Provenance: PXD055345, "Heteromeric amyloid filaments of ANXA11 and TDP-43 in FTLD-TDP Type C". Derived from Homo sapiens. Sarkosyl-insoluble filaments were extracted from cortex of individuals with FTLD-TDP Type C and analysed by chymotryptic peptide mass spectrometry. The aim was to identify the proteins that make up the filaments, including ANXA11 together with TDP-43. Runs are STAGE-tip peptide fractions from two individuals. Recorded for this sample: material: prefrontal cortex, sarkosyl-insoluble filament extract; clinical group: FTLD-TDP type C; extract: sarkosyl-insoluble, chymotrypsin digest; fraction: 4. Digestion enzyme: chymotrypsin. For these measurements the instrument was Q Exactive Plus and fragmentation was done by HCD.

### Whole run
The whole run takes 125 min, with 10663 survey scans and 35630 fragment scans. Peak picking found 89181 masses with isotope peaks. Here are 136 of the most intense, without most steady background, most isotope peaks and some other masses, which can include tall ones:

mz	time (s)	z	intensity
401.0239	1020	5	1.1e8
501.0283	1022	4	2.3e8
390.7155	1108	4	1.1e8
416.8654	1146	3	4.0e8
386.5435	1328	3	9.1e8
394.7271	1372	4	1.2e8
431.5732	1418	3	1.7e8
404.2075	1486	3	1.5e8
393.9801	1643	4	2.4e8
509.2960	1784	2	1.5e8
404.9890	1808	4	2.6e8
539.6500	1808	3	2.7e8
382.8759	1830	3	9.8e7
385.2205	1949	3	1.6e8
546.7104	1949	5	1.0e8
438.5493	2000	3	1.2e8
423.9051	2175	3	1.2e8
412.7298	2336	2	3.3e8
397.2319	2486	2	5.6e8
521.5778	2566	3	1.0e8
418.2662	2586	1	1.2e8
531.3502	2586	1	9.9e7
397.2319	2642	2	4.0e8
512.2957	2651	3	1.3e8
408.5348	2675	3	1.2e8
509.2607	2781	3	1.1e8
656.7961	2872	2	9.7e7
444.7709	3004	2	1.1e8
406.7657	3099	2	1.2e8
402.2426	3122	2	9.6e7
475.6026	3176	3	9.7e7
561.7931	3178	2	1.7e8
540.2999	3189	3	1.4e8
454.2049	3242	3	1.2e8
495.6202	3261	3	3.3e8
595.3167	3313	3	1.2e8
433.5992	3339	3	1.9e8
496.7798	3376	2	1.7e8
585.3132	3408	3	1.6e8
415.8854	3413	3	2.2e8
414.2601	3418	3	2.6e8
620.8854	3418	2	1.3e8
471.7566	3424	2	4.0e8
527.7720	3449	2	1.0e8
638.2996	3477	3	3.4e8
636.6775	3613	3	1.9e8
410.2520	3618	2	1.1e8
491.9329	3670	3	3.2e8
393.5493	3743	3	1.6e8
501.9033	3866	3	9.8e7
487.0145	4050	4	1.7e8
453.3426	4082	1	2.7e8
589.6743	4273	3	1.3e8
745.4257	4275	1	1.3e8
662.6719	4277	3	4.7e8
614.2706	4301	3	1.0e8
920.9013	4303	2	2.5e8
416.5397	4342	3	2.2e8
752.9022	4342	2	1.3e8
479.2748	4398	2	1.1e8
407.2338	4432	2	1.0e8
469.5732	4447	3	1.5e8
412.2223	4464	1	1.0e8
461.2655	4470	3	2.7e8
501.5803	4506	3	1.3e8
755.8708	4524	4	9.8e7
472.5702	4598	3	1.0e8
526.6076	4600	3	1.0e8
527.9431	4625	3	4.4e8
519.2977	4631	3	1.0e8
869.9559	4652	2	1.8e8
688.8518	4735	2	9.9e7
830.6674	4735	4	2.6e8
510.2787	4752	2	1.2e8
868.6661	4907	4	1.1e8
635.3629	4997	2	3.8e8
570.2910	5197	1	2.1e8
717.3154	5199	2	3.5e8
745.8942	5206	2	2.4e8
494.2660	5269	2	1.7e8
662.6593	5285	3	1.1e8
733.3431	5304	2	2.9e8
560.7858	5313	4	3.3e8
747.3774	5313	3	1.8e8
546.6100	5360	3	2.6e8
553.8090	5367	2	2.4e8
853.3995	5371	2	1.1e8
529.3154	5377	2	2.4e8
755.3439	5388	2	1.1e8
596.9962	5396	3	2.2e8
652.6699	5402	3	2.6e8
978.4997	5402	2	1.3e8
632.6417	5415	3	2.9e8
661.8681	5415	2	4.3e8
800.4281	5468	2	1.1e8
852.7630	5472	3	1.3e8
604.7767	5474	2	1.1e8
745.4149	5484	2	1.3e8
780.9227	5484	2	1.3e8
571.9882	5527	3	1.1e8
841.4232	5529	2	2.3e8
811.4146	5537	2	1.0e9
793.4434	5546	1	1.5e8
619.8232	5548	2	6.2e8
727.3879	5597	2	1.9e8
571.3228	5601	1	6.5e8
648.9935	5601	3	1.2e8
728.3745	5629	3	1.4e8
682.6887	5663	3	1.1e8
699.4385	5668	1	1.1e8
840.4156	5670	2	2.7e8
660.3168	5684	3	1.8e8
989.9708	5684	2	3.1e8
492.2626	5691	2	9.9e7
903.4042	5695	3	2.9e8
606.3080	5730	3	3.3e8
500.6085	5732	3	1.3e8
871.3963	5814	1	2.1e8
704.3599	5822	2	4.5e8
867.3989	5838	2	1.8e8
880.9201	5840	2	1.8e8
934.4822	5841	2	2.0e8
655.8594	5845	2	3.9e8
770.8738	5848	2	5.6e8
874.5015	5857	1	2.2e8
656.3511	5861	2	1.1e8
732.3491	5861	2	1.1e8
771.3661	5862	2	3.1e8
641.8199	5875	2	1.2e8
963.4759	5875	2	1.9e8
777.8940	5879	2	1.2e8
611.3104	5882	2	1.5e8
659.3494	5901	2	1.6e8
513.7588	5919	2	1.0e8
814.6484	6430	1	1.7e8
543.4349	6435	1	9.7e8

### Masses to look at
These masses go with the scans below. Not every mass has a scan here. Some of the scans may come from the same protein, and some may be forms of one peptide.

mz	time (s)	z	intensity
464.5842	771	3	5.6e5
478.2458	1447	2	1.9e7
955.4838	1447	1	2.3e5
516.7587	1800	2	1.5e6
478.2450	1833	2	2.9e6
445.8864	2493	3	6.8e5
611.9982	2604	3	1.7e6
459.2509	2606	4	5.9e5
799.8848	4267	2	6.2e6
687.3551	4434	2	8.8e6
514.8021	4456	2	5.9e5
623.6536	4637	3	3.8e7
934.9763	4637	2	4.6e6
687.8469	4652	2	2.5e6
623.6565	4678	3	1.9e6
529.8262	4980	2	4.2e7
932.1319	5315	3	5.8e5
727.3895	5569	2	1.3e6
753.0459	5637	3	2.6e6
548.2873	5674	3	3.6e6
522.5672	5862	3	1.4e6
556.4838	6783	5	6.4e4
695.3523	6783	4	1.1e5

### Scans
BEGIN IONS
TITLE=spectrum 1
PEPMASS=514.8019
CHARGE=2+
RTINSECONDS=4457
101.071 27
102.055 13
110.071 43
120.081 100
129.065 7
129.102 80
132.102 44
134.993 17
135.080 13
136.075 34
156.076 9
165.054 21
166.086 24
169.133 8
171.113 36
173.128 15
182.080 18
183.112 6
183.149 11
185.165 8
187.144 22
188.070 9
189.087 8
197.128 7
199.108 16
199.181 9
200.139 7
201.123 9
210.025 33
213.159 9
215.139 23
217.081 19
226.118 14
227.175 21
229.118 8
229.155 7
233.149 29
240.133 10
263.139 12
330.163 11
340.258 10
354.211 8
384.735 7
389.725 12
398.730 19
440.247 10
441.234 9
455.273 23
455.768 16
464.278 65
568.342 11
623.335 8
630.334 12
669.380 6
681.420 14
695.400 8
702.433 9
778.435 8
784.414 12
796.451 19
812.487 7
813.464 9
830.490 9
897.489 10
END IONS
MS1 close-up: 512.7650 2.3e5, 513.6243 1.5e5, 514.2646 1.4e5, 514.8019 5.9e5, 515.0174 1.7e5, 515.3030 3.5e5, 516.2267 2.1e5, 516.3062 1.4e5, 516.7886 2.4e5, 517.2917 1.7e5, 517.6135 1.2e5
Putative peptide: TPQKLLDTL
ID confidence: 99%
Next best: nothing close
From: Syntaxin-binding protein 1 (STXBP1, P61764)
Peak identities: 132.10: y1, 233.15: y2, 702.43: y6, 830.49: y7, 464.28: y8^2, 199.11: b2, 568.34: b5, 681.42: b6, 796.45: b7, 398.73: b7^2, 897.49: b8, 215.14: y2-H2O, 330.16: y3-H2O, 812.49: y7-H2O, 813.46: y7-NH3, 455.27: y8-H2O^2, 455.77: y8-NH3^2, 778.44: b7-H2O, 389.73: b7-H2O^2, 440.25: b8-H2O^2, 171.11: a2, 354.21: internal-PQK, 695.40: internal-PQKLLD, 101.07: immonium Q

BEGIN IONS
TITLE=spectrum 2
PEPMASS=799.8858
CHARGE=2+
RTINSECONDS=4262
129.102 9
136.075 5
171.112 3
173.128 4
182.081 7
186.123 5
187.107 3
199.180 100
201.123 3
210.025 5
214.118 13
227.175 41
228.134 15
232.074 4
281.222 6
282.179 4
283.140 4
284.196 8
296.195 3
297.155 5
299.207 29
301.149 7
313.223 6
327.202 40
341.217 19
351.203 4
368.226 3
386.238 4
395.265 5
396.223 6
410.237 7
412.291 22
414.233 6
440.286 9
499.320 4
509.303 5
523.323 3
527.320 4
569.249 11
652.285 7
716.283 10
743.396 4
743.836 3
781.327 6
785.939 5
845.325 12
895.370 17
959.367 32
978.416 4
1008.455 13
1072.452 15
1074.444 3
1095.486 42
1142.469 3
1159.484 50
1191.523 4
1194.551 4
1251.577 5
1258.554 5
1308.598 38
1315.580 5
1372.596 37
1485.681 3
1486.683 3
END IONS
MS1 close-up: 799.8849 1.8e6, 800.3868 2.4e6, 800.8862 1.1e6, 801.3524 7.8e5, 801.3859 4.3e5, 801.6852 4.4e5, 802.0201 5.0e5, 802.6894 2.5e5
Putative peptide: ILGGVSLNEM(ox)RC(cam)AY
ID confidence: 99%
Next best: nothing close
From: Syntaxin-binding protein 1 (STXBP1, P61764)
Peak identities: 182.08: y1, 569.25: y4, 716.28: y5, 845.33: y6, 959.37: y7, 1072.45: y8, 1159.48: y9, 1258.55: y10, 1315.58: y11, 1372.60: y12, 1485.68: y13, 227.18: b2, 284.20: b3, 341.22: b4, 440.29: b5, 527.32: b6, 652.29: y5-CH4SO, 781.33: y6-CH4SO, 895.37: y7-CH4SO, 1008.46: y8-CH4SO, 1095.49: y9-CH4SO, 1194.55: y10-CH4SO, 1251.58: y11-CH4SO, 1308.60: y12-CH4SO, 509.30: b6-H2O, 199.18: a2, 313.22: a4, 412.29: a5, 499.32: a6, 171.11: internal-LG, 173.13: internal-SL-CO, 187.11: internal-VS, 201.12: internal-SL, 214.12: internal-GGV, 228.13: internal-LN, 232.07: internal-C(cam)A, 301.15: internal-GGVS, 327.20: internal-LGGV, 414.23: internal-VSLN, 136.08: immonium Y, 1486.68: y13 isotope

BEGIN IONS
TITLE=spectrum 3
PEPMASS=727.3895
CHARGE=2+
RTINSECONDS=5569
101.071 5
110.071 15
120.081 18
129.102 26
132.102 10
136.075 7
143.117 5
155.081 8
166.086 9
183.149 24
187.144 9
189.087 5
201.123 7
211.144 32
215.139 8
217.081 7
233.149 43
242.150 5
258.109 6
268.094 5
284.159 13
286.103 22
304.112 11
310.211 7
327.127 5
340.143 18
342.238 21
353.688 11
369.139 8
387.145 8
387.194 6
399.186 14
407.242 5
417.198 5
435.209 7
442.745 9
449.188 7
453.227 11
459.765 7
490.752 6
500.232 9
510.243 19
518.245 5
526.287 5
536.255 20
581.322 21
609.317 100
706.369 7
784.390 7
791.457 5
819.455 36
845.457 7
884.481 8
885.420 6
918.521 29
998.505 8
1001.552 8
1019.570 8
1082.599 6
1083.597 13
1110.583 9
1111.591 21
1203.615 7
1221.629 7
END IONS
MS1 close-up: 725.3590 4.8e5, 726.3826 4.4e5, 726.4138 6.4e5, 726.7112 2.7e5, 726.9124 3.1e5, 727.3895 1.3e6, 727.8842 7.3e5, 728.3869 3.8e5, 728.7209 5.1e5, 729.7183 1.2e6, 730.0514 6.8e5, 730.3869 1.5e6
Putative peptide: MAHLGVPIVTDSTL
ID confidence: 99%
Next best: nothing close
From: Syntaxin-binding protein 1 (STXBP1, P61764)
Peak identities: 132.10: y1, 233.15: y2, 435.21: y4, 536.26: y5, 845.46: y8, 1001.55: y10, 340.14: b3, 453.23: b4, 609.32: b6, 706.37: b7, 353.69: b7^2, 819.46: b8, 918.52: b9, 459.77: b9^2, 1019.57: b10, 1221.63: b12, 215.14: y2-H2O, 417.20: y4-H2O, 518.25: y5-H2O, 1203.62: b12-H2O, 581.32: a6, 791.46: a8, 183.15: internal-PI-CO, 189.09: internal-ST, 201.12: internal-VT, 211.14: internal-PI, 217.08: internal-TD, 286.10: internal-TDS-H2O, 304.11: internal-TDS, 310.21: internal-VPI, 407.24: internal-HLGV, 526.29: internal-PIVTD, 110.07: immonium H

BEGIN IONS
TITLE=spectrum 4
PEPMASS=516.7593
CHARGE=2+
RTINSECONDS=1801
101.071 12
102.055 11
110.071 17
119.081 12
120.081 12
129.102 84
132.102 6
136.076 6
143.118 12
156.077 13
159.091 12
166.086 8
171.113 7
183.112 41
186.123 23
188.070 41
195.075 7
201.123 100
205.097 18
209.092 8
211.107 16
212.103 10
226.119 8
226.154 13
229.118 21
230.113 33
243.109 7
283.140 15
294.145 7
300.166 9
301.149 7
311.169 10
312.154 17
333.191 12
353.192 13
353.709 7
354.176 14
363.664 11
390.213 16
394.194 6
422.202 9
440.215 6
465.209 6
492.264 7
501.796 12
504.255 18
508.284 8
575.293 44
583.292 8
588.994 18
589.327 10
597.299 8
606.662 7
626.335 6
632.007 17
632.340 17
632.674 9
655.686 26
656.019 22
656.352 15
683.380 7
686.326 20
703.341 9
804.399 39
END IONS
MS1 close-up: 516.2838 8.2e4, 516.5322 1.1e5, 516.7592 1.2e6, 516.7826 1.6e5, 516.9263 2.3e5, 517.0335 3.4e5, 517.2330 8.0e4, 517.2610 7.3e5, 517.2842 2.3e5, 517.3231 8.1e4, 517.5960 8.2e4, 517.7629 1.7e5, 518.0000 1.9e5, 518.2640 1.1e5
Putative peptide: EVTQANGKW
ID confidence: 99%
Next best: nothing close
From: Syntaxin-binding protein 1 (STXBP1, P61764)
Peak identities: 205.10: y1, 333.19: y2, 390.21: y3, 504.26: y4, 575.29: y5, 804.40: y7, 229.12: b2, 686.33: y6-NH3, 211.11: b2-H2O, 312.15: b3-H2O, 440.22: b4-H2O, 102.06: a1, 201.12: a2, 243.11: internal-ANG, 283.14: internal-TQA-H2O, 300.17: internal-NGK, 301.15: internal-TQA, 101.07: immonium Q, 159.09: immonium W

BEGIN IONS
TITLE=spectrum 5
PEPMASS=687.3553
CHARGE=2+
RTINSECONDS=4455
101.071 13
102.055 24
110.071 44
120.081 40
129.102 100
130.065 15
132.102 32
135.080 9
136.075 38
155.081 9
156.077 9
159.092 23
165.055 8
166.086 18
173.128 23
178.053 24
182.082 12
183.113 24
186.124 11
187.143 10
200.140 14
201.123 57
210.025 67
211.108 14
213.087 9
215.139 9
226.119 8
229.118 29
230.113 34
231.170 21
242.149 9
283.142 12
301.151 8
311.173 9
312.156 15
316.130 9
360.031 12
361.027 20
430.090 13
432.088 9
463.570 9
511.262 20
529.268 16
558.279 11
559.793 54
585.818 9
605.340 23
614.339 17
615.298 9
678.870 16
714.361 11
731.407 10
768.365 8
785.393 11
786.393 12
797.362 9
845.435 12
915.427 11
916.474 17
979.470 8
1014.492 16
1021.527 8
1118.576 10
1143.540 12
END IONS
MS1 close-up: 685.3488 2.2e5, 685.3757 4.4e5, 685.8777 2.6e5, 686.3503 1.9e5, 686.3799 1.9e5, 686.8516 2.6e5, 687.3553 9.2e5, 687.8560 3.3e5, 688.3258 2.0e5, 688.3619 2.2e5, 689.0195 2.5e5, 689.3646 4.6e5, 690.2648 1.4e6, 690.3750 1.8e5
Against scan 4, this peptide measures about 341.19 Da heavier. Recurring here: scan 4's b2. Moved by the same mass: that scan's y3 to 731.41 (y6 here), y5 to 916.47 (y8 here).
Putative peptide: EVTQANGKWEVL
ID confidence: 99%
Next best: nothing close
From: Syntaxin-binding protein 1 (STXBP1, P61764)
Peak identities: 132.10: y1, 231.17: y2, 731.41: y6, 916.47: y8, 229.12: b2, 529.27: b5, 1014.49: b9, 1143.54: b10, 211.11: b2-H2O, 312.16: b3-H2O, 102.06: a1, 201.12: a2, 301.15: internal-TQA, 101.07: immonium Q, 159.09: immonium W

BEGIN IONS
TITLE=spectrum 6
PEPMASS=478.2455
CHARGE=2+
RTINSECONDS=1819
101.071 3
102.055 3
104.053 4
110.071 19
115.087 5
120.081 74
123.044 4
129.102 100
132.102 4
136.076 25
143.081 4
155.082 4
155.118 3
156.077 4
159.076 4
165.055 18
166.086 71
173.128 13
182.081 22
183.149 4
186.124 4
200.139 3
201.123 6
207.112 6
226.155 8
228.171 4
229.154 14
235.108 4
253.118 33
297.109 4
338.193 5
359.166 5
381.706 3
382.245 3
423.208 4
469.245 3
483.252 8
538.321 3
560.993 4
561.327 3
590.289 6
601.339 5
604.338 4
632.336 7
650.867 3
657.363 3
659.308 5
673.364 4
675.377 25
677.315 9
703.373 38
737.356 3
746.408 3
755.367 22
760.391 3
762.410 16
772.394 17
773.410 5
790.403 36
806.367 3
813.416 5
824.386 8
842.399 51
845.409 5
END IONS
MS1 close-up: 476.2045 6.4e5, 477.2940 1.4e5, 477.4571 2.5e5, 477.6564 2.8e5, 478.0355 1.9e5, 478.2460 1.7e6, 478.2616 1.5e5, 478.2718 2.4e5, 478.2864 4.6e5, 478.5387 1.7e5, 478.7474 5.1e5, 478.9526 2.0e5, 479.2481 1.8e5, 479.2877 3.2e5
Putative peptide: ISTRSSASF
ID confidence: 99%
Next best: nothing close
From: Syntaxin-binding protein 1 (STXBP1, P61764)
Peak identities: 166.09: y1, 253.12: y2, 755.37: y7, 842.40: y8, 201.12: b2, 632.34: b6, 703.37: b7, 790.40: b8, 235.11: y2-H2O, 737.36: y7-H2O, 824.39: y8-H2O, 772.39: b8-H2O, 173.13: a2, 604.34: a6, 675.38: a7, 762.41: a8, 469.25: precursor-H2O^2, 159.08: internal-SA, 120.08: immonium F

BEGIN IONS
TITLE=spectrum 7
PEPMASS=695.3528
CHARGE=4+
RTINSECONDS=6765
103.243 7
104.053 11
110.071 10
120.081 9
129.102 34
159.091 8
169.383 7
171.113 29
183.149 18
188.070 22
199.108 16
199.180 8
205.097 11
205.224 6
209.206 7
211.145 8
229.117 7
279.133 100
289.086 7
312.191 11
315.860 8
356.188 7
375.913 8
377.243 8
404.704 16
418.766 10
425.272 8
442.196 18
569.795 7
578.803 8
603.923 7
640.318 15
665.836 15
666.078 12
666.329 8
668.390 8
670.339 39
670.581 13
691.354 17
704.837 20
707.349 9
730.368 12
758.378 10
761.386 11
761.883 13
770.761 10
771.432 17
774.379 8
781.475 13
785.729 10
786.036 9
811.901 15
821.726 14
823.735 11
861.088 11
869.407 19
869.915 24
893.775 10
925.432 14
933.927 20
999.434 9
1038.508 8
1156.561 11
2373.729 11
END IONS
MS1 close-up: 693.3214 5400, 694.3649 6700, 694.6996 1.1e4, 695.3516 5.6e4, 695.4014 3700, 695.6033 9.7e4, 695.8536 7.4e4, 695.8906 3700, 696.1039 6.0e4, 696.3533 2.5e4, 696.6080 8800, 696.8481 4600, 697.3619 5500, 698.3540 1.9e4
Putative peptide: TPIIKDIMEDTIEDKLDTKHYPY
ID confidence: 99%
Next best: nothing close
From: Syntaxin-binding protein 1 (STXBP1, P61764)
Peak identities: 279.13: y2, 442.20: y3, 707.35: y5, 404.70: y6^2, 640.32: y10^2, 704.84: y11^2, 761.39: y12^2, 811.90: y13^2, 869.41: y14^2, 933.93: y15^2, 199.11: b2, 312.19: b3, 425.27: b4, 668.39: b6, 781.48: b7, 578.80: b10^2, 691.35: b18^3, 925.43: y15-NH3^2, 569.80: b10-H2O^2, 171.11: a2, 183.15: internal-PI-CO, 211.15: internal-PI, 229.12: internal-DI, 104.05: immonium M, 110.07: immonium H, 761.88: y12^2 isotope, 869.92: y14^2 isotope

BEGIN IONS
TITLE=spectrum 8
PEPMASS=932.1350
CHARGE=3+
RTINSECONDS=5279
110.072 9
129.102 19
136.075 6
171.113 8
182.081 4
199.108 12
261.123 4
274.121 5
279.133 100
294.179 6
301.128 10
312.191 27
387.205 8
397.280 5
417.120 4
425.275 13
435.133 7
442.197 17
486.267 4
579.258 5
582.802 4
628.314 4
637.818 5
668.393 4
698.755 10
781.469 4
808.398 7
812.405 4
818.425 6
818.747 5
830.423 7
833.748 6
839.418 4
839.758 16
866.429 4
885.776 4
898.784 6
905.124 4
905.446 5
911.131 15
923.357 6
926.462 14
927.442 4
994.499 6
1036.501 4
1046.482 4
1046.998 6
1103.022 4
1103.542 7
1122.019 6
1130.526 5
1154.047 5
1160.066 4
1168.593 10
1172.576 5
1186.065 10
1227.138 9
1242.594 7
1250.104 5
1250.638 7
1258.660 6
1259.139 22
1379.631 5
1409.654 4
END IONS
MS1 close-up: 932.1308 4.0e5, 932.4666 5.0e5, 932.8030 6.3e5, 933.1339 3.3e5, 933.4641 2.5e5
Against scan 7, the neutral mass is about 16.00 Da heavier. Recurring here: that scan's b2, b3, b4, b6, b7, y2 and y3.
Putative peptide: TPIIKDIM(ox)EDTIEDKLDTKHYPY
ID confidence: 99%
Next best: nothing close
From: Syntaxin-binding protein 1 (STXBP1, P61764)
Peak identities: 182.08: y1, 279.13: y2, 442.20: y3, 579.26: y4, 808.40: y6, 1036.50: y8, 582.80: y9^2, 199.11: b2, 312.19: b3, 425.28: b4, 668.39: b6, 781.47: b7, 1172.58: b10, 261.12: y2-H2O, 294.18: b3-H2O, 628.31: b11-H2O^2, 1168.59: b20-NH3^2, 1250.10: b21-NH3^2, 171.11: a2, 397.28: a4, 926.46: precursor-NH3^3, 301.13: internal-HY, 110.07: immonium H, 136.08: immonium Y

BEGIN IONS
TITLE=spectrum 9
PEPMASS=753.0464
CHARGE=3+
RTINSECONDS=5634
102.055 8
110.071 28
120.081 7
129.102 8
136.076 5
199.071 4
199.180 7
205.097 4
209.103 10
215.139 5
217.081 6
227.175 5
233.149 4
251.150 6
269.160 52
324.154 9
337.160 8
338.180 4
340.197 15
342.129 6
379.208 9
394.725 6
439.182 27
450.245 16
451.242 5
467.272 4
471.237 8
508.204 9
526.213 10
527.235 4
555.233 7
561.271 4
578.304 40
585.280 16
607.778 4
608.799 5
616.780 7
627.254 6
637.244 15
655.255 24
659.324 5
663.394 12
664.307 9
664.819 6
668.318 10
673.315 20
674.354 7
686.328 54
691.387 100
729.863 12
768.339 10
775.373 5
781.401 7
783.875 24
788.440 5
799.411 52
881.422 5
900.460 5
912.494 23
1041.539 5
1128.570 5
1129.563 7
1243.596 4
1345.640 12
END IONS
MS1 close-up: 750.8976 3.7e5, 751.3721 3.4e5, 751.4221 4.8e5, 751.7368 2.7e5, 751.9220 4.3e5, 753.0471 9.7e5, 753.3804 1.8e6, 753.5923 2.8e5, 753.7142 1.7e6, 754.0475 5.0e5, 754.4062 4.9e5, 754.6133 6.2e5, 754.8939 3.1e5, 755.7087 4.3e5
Putative peptide: IQHAQIPPEDSEIITNMAHL
ID confidence: 99%
Next best: nothing close
From: Syntaxin-binding protein 1 (STXBP1, P61764)
Peak identities: 269.16: y2, 340.20: y3, 471.24: y4, 585.28: y5, 686.33: y6, 799.41: y7, 912.49: y8, 1041.54: y9, 1128.57: y10, 1243.60: y11, 783.88: y14^2, 379.21: b3, 450.25: b4, 578.30: b5, 691.39: b6, 788.44: b7, 394.73: b7^2, 1129.56: b10, 608.80: b11^2, 1345.64: b12, 673.32: b12^2, 729.86: b13^2, 251.15: y2-H2O, 668.32: y6-H2O, 781.40: y7-H2O, 674.35: b6-NH3, 663.39: a6, 199.07: internal-SE-H2O, 199.18: internal-II-CO, 209.10: internal-HA, 215.14: internal-IT, 217.08: internal-SE, 227.18: internal-II, 324.15: internal-PPE, 337.16: internal-QHA, 342.13: internal-PED, 439.18: internal-PPED, 526.21: internal-PPEDS, 655.26: internal-PPEDSE, 102.06: immonium E, 110.07: immonium H

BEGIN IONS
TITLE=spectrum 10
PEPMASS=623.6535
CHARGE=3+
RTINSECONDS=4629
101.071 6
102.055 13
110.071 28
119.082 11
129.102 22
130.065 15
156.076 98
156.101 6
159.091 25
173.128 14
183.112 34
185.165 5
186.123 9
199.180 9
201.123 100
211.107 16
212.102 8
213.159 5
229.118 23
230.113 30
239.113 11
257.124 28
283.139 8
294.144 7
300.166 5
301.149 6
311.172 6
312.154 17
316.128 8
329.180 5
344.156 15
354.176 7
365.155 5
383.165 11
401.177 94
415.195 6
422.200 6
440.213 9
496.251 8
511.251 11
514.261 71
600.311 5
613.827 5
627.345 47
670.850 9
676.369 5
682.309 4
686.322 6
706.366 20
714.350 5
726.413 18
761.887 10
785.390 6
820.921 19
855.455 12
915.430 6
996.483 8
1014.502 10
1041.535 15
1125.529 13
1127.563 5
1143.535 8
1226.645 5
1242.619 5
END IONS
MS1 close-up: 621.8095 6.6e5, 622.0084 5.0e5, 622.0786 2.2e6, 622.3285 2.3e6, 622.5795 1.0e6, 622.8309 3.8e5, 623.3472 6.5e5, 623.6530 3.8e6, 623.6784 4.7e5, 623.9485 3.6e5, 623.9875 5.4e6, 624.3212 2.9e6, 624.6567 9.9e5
Relative to scan 5, the neutral mass is about 495.24 Da heavier. The peaks in common include that scan's b2, b9 and b10. Moved by the same mass: that scan's y1 to 627.35 (y6 here), y2 to 726.41 (y7 here), y6 to 1226.65 (y11 here).
Putative peptide: EVTQANGKWEVLIGSTH
ID confidence: 99%
Next best: nothing close
From: Syntaxin-binding protein 1 (STXBP1, P61764)
Peak identities: 156.08: y1, 257.12: y2, 344.16: y3, 401.18: y4, 514.26: y5, 627.35: y6, 726.41: y7, 855.46: y8, 1041.54: y9, 1226.65: y11, 613.83: y11^2, 670.85: y12^2, 706.37: y13^2, 820.92: y15^2, 229.12: b2, 1014.50: b9, 1143.54: b10, 1242.62: b11, 239.11: y2-H2O, 383.17: y4-H2O, 496.25: y5-H2O, 761.89: y14-NH3^2, 211.11: b2-H2O, 312.15: b3-H2O, 440.21: b4-H2O, 511.25: b5-H2O, 682.31: b7-H2O, 996.48: b9-H2O, 1125.53: b10-H2O, 102.06: a1, 201.12: a2, 185.17: internal-VL-CO, 186.12: internal-GK, 212.10: internal-TQ-H2O, 213.16: internal-VL, 230.11: internal-TQ, 283.14: internal-TQA-H2O, 300.17: internal-NGK, 301.15: internal-TQA, 311.17: internal-VTQ-H2O, 316.13: internal-WE, 329.18: internal-VTQ, 415.20: internal-WEV, 101.07: immonium Q, 110.07: immonium H, 159.09: immonium W

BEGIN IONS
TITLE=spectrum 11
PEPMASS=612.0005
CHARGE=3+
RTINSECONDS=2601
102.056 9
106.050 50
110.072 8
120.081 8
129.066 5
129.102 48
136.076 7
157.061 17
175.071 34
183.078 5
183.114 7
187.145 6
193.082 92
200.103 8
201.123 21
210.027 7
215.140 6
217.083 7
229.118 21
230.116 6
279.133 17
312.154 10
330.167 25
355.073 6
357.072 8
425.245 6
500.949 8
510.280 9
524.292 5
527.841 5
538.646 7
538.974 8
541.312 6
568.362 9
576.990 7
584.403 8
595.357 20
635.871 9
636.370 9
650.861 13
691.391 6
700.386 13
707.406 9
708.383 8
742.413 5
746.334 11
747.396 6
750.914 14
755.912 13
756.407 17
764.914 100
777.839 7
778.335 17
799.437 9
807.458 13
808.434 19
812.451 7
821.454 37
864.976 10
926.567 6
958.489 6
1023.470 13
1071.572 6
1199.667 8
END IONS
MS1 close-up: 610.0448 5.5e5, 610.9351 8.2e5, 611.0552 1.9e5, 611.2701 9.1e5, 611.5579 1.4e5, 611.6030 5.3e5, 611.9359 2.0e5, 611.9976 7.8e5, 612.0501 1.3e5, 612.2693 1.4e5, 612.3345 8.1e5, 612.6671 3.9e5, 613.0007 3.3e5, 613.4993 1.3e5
Putative peptide: LDTLKKLNKTDEEISS
ID confidence: 99%
Next best: nothing close
From: Syntaxin-binding protein 1 (STXBP1, P61764)
Peak identities: 106.05: y1, 193.08: y2, 229.12: b2, 330.17: b3, 926.57: b8, 527.84: b9^2, 635.87: b11^2, 700.39: b12^2, 764.91: b13^2, 821.45: b14^2, 864.98: b15^2, 175.07: y2-H2O, 312.15: b3-H2O, 425.25: b4-H2O, 691.39: b12-H2O^2, 755.91: b13-H2O^2, 756.41: b13-NH3^2, 812.45: b14-H2O^2, 201.12: a2, 187.15: internal-TL-CO, 215.14: internal-TL, 217.08: internal-DT, 102.06: immonium E, 636.37: b11^2 isotope

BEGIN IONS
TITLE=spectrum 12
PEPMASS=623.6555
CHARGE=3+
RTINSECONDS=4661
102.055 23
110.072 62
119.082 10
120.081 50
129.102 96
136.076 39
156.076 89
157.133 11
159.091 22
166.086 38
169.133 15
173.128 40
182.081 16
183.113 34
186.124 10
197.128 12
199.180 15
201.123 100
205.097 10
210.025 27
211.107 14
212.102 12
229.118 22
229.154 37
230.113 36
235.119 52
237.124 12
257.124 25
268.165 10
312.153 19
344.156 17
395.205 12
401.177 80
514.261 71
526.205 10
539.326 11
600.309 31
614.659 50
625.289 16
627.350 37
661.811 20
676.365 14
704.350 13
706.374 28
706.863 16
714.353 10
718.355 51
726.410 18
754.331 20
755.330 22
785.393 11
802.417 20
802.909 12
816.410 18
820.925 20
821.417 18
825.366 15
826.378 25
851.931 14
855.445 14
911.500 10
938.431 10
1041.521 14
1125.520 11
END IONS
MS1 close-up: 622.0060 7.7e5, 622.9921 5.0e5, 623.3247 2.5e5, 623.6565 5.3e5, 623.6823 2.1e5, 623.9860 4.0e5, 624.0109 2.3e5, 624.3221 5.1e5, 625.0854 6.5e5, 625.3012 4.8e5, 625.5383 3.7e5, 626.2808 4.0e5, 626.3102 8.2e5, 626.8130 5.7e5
The same precursor as scan 10. Recurring here: that scan's y4, y5, y6, y7, y8, y9, y13^2 and y15^2.
Putative peptide: EVTQANGKWEVLIGSTH
ID confidence: 99%
Next best: nothing close
From: Syntaxin-binding protein 1 (STXBP1, P61764)
Peak identities: 156.08: y1, 257.12: y2, 344.16: y3, 401.18: y4, 514.26: y5, 627.35: y6, 726.41: y7, 855.45: y8, 1041.52: y9, 706.37: y13^2, 820.93: y15^2, 229.12: b2, 211.11: b2-H2O, 312.15: b3-H2O, 625.29: b6-H2O, 1125.52: b10-H2O, 102.06: a1, 201.12: a2, 186.12: internal-GK, 212.10: internal-TQ-H2O, 230.11: internal-TQ, 110.07: immonium H, 159.09: immonium W

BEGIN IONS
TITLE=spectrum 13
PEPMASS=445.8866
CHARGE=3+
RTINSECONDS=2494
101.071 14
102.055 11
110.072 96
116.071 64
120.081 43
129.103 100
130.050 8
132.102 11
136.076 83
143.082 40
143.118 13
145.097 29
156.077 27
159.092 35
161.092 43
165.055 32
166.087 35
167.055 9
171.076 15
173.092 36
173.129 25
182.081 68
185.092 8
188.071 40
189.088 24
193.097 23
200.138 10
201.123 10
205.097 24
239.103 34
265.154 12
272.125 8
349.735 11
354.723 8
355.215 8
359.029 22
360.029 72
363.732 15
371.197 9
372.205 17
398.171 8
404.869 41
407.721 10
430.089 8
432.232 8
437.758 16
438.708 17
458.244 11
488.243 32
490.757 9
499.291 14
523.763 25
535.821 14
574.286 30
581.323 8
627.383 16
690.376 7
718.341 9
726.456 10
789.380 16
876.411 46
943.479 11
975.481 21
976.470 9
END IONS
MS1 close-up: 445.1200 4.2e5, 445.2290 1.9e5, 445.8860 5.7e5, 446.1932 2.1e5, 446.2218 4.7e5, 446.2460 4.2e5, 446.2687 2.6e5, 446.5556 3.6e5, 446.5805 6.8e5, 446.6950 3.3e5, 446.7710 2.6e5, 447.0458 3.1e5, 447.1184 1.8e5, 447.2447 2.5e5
Putative peptide: STTAVSARYGHW
ID confidence: 99%
Next best: nothing close
From: Syntaxin-binding protein 1 (STXBP1, P61764)
Peak identities: 205.10: y1, 718.34: y5, 789.38: y6, 876.41: y7, 438.71: y7^2, 975.48: y8, 488.24: y8^2, 523.76: y9^2, 574.29: y10^2, 189.09: b2, 171.08: b2-H2O, 272.13: b3-H2O, 161.09: a2, 110.07: immonium H, 136.08: immonium Y, 159.09: immonium W

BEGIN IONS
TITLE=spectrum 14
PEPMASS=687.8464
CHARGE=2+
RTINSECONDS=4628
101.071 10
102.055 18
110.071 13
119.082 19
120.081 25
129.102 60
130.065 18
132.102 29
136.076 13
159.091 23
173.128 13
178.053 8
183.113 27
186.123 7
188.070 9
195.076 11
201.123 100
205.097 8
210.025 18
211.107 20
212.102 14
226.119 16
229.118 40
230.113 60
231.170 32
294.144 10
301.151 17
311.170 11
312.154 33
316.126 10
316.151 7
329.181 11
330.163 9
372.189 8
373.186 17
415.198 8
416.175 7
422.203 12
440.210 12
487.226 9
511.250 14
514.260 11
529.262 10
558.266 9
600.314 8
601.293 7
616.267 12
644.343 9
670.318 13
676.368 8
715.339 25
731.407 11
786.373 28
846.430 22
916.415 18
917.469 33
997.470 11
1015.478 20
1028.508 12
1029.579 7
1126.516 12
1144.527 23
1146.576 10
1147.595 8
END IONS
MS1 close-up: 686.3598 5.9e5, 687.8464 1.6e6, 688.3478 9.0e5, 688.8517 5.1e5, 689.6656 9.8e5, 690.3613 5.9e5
Relative to scan 5, the neutral mass is about 0.98 Da heavier. Recurring here: that scan's b2, b5, y1, y2 and y6. Moved by the same mass: scan 5's b9 to 1015.48, b10 to 1144.53, y8 to 917.47.
Putative peptide: EVTQAN(deam)GKWEVL
ID confidence: 99%
Next best: nothing close
From: Syntaxin-binding protein 1 (STXBP1, P61764)
Peak identities: 132.10: y1, 231.17: y2, 731.41: y6, 846.43: y7, 917.47: y8, 1146.58: y10, 229.12: b2, 330.16: b3, 529.26: b5, 1015.48: b9, 1144.53: b10, 1028.51: y9-NH3, 514.26: y9-H2O^2, 211.11: b2-H2O, 312.15: b3-H2O, 440.21: b4-H2O, 511.25: b5-H2O, 997.47: b9-H2O, 1126.52: b10-H2O, 102.06: a1, 201.12: a2, 186.12: internal-GK, 212.10: internal-TQ-H2O, 230.11: internal-TQ, 301.15: internal-TQA, 311.17: internal-VTQ-H2O, 329.18: internal-VTQ, 372.19: internal-AN(deam)GK, 415.20: internal-WEV, 416.18: internal-TQAN(deam), 487.23: internal-N(deam)GKW, 101.07: immonium Q, 159.09: immonium W

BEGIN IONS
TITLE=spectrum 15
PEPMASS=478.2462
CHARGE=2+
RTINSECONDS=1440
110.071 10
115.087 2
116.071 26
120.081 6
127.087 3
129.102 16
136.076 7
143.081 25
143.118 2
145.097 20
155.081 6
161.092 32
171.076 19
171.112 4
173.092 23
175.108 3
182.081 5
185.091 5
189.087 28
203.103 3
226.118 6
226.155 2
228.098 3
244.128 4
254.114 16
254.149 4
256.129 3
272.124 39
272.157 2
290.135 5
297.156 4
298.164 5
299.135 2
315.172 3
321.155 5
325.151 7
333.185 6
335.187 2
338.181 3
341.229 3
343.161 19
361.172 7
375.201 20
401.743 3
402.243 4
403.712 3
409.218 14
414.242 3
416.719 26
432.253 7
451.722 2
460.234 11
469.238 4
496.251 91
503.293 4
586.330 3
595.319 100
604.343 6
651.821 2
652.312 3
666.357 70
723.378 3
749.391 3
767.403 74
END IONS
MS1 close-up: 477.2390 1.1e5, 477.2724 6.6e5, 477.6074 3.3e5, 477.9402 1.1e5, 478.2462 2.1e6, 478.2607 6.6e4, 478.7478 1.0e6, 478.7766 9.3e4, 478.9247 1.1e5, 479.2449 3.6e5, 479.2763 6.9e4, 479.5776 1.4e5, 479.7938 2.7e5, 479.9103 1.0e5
Against scan 13, the neutral mass is about 380.16 Da lighter. The peaks in common include scan 13's b2. Moved by the same mass, divided by the ion's charge: scan 13's y5 to 338.18 (y2 here), y6 to 409.22 (y3 here), y7 to 496.25 (y4 here), y8 to 595.32 (y5 here), y8^2 to 298.16 (y5^2 here).
Putative peptide: STTAVSARY
ID confidence: 99%
Next best: nothing close
From: Syntaxin-binding protein 1 (STXBP1, P61764)
Peak identities: 182.08: y1, 338.18: y2, 409.22: y3, 496.25: y4, 595.32: y5, 298.16: y5^2, 666.36: y6, 767.40: y7, 189.09: b2, 290.14: b3, 361.17: b4, 321.16: y2-NH3, 749.39: y7-H2O, 375.20: y7-H2O^2, 171.08: b2-H2O, 272.12: b3-H2O, 343.16: b4-H2O, 161.09: a2, 469.24: precursor-H2O^2, 143.12: internal-AV-CO, 145.10: internal-TA-CO, 155.08: internal-TA-H2O, 171.11: internal-AV, 173.09: internal-TA, 175.11: internal-TT-CO, 185.09: internal-TT-H2O, 203.10: internal-TT, 136.08: immonium Y

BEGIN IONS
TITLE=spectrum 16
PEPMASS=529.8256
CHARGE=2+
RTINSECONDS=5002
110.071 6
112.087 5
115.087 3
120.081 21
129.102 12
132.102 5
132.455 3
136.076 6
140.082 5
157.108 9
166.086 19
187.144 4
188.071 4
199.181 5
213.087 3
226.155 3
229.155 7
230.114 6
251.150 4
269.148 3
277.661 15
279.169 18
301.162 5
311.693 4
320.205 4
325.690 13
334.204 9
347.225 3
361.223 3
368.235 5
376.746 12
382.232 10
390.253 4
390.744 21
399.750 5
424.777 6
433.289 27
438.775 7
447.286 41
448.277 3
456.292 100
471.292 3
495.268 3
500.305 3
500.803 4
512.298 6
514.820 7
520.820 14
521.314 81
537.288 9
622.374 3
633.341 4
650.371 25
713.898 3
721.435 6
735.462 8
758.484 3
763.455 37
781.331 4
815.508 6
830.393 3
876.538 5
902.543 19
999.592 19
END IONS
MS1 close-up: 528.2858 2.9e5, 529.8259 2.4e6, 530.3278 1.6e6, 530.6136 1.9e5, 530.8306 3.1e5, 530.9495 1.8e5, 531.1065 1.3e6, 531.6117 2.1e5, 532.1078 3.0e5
Putative peptide: RSGPRLIIF
ID confidence: 99%
Next best: nothing close
From: Syntaxin-binding protein 1 (STXBP1, P61764)
Peak identities: 166.09: y1, 279.17: y2, 758.48: y6, 815.51: y7, 902.54: y8, 301.16: b3, 277.66: b5^2, 334.20: b6^2, 390.74: b7^2, 447.29: b8^2, 399.75: y7-NH3^2, 537.29: b5-NH3, 269.15: b5-NH3^2, 650.37: b6-NH3, 325.69: b6-NH3^2, 763.46: b7-NH3, 382.23: b7-NH3^2, 876.54: b8-NH3, 438.78: b8-NH3^2, 520.82: precursor-H2O^2, 521.31: precursor-NH3^2, 112.09: immonium R-NH3, 120.08: immonium F

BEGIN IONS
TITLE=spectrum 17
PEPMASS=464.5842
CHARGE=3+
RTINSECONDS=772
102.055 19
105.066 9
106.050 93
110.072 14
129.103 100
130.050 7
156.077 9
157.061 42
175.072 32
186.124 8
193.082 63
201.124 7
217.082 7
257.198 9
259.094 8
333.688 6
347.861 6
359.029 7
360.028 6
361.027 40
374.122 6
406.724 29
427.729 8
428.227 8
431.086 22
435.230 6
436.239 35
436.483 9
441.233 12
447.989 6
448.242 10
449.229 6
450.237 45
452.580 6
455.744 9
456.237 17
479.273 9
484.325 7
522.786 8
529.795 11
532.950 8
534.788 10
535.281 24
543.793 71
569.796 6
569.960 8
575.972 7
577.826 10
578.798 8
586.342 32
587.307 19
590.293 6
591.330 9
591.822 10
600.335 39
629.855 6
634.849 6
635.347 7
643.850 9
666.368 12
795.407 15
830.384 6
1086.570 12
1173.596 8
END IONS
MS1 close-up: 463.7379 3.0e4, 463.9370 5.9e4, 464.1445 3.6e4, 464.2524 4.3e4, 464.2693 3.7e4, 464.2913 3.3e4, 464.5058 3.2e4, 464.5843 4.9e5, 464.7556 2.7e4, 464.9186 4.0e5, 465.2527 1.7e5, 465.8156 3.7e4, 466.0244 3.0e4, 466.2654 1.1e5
Against scan 11, the neutral mass is about 442.25 Da lighter. The peaks in common include scan 11's y1 and y2. Moved by the same mass, divided by the ion's charge: that scan's b8 to 484.33 (b4 here), b12^2 to 479.27 (b8^2 here), b13^2 to 543.79 (b9^2 here), b14^2 to 600.34 (b10^2 here), b15^2 to 643.85 (b11^2 here).
Putative peptide: KKLNKTDEEISS
ID confidence: 99%
Next best: nothing close
From: Syntaxin-binding protein 1 (STXBP1, P61764)
Peak identities: 106.05: y1, 193.08: y2, 257.20: b2, 129.10: b2^2, 484.33: b4, 479.27: b8^2, 1086.57: b9, 543.79: b9^2, 600.34: b10^2, 643.85: b11^2, 175.07: y2-H2O, 534.79: b9-H2O^2, 535.28: b9-NH3^2, 591.33: b10-H2O^2, 591.82: b10-NH3^2, 634.85: b11-H2O^2, 201.12: internal-IS, 217.08: internal-TD, 259.09: internal-EE, 374.12: internal-DEE, 102.06: immonium E, 635.35: b11-H2O^2 isotope

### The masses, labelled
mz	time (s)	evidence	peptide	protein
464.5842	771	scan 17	KKLNKTDEEISS	STXBP1
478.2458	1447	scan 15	STTAVSARY	STXBP1
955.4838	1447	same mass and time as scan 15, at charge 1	STTAVSARY	STXBP1
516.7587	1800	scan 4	EVTQANGKW	STXBP1
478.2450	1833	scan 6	ISTRSSASF	STXBP1
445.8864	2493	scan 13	STTAVSARYGHW	STXBP1
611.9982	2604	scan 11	LDTLKKLNKTDEEISS	STXBP1
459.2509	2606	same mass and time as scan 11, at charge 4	LDTLKKLNKTDEEISS	STXBP1
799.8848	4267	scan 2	ILGGVSLNEM(ox)RC(cam)AY	STXBP1
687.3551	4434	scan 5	EVTQANGKWEVL	STXBP1
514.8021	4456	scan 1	TPQKLLDTL	STXBP1
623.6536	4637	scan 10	EVTQANGKWEVLIGSTH	STXBP1
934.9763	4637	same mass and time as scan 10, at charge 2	EVTQANGKWEVLIGSTH	STXBP1
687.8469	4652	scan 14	EVTQAN(deam)GKWEVL	STXBP1
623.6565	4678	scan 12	EVTQANGKWEVLIGSTH	STXBP1
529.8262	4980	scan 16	RSGPRLIIF	STXBP1
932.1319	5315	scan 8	TPIIKDIM(ox)EDTIEDKLDTKHYPY	STXBP1
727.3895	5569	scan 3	MAHLGVPIVTDSTL	STXBP1
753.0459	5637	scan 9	IQHAQIPPEDSEIITNMAHL	STXBP1
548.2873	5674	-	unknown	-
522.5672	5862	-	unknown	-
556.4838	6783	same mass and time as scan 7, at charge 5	TPIIKDIMEDTIEDKLDTKHYPY	STXBP1
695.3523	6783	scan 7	TPIIKDIMEDTIEDKLDTKHYPY	STXBP1

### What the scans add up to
- Scans 1, 2, 3, 4, 5, 6, 7, 8, 9, 10, 11, 12, 13, 14, 15, 16 and 17: 14 peptides of Syntaxin-binding protein 1 (STXBP1, P61764). These scans cover residues 427-456, 479-522, 532-571 and 574-594 of its 594 residues.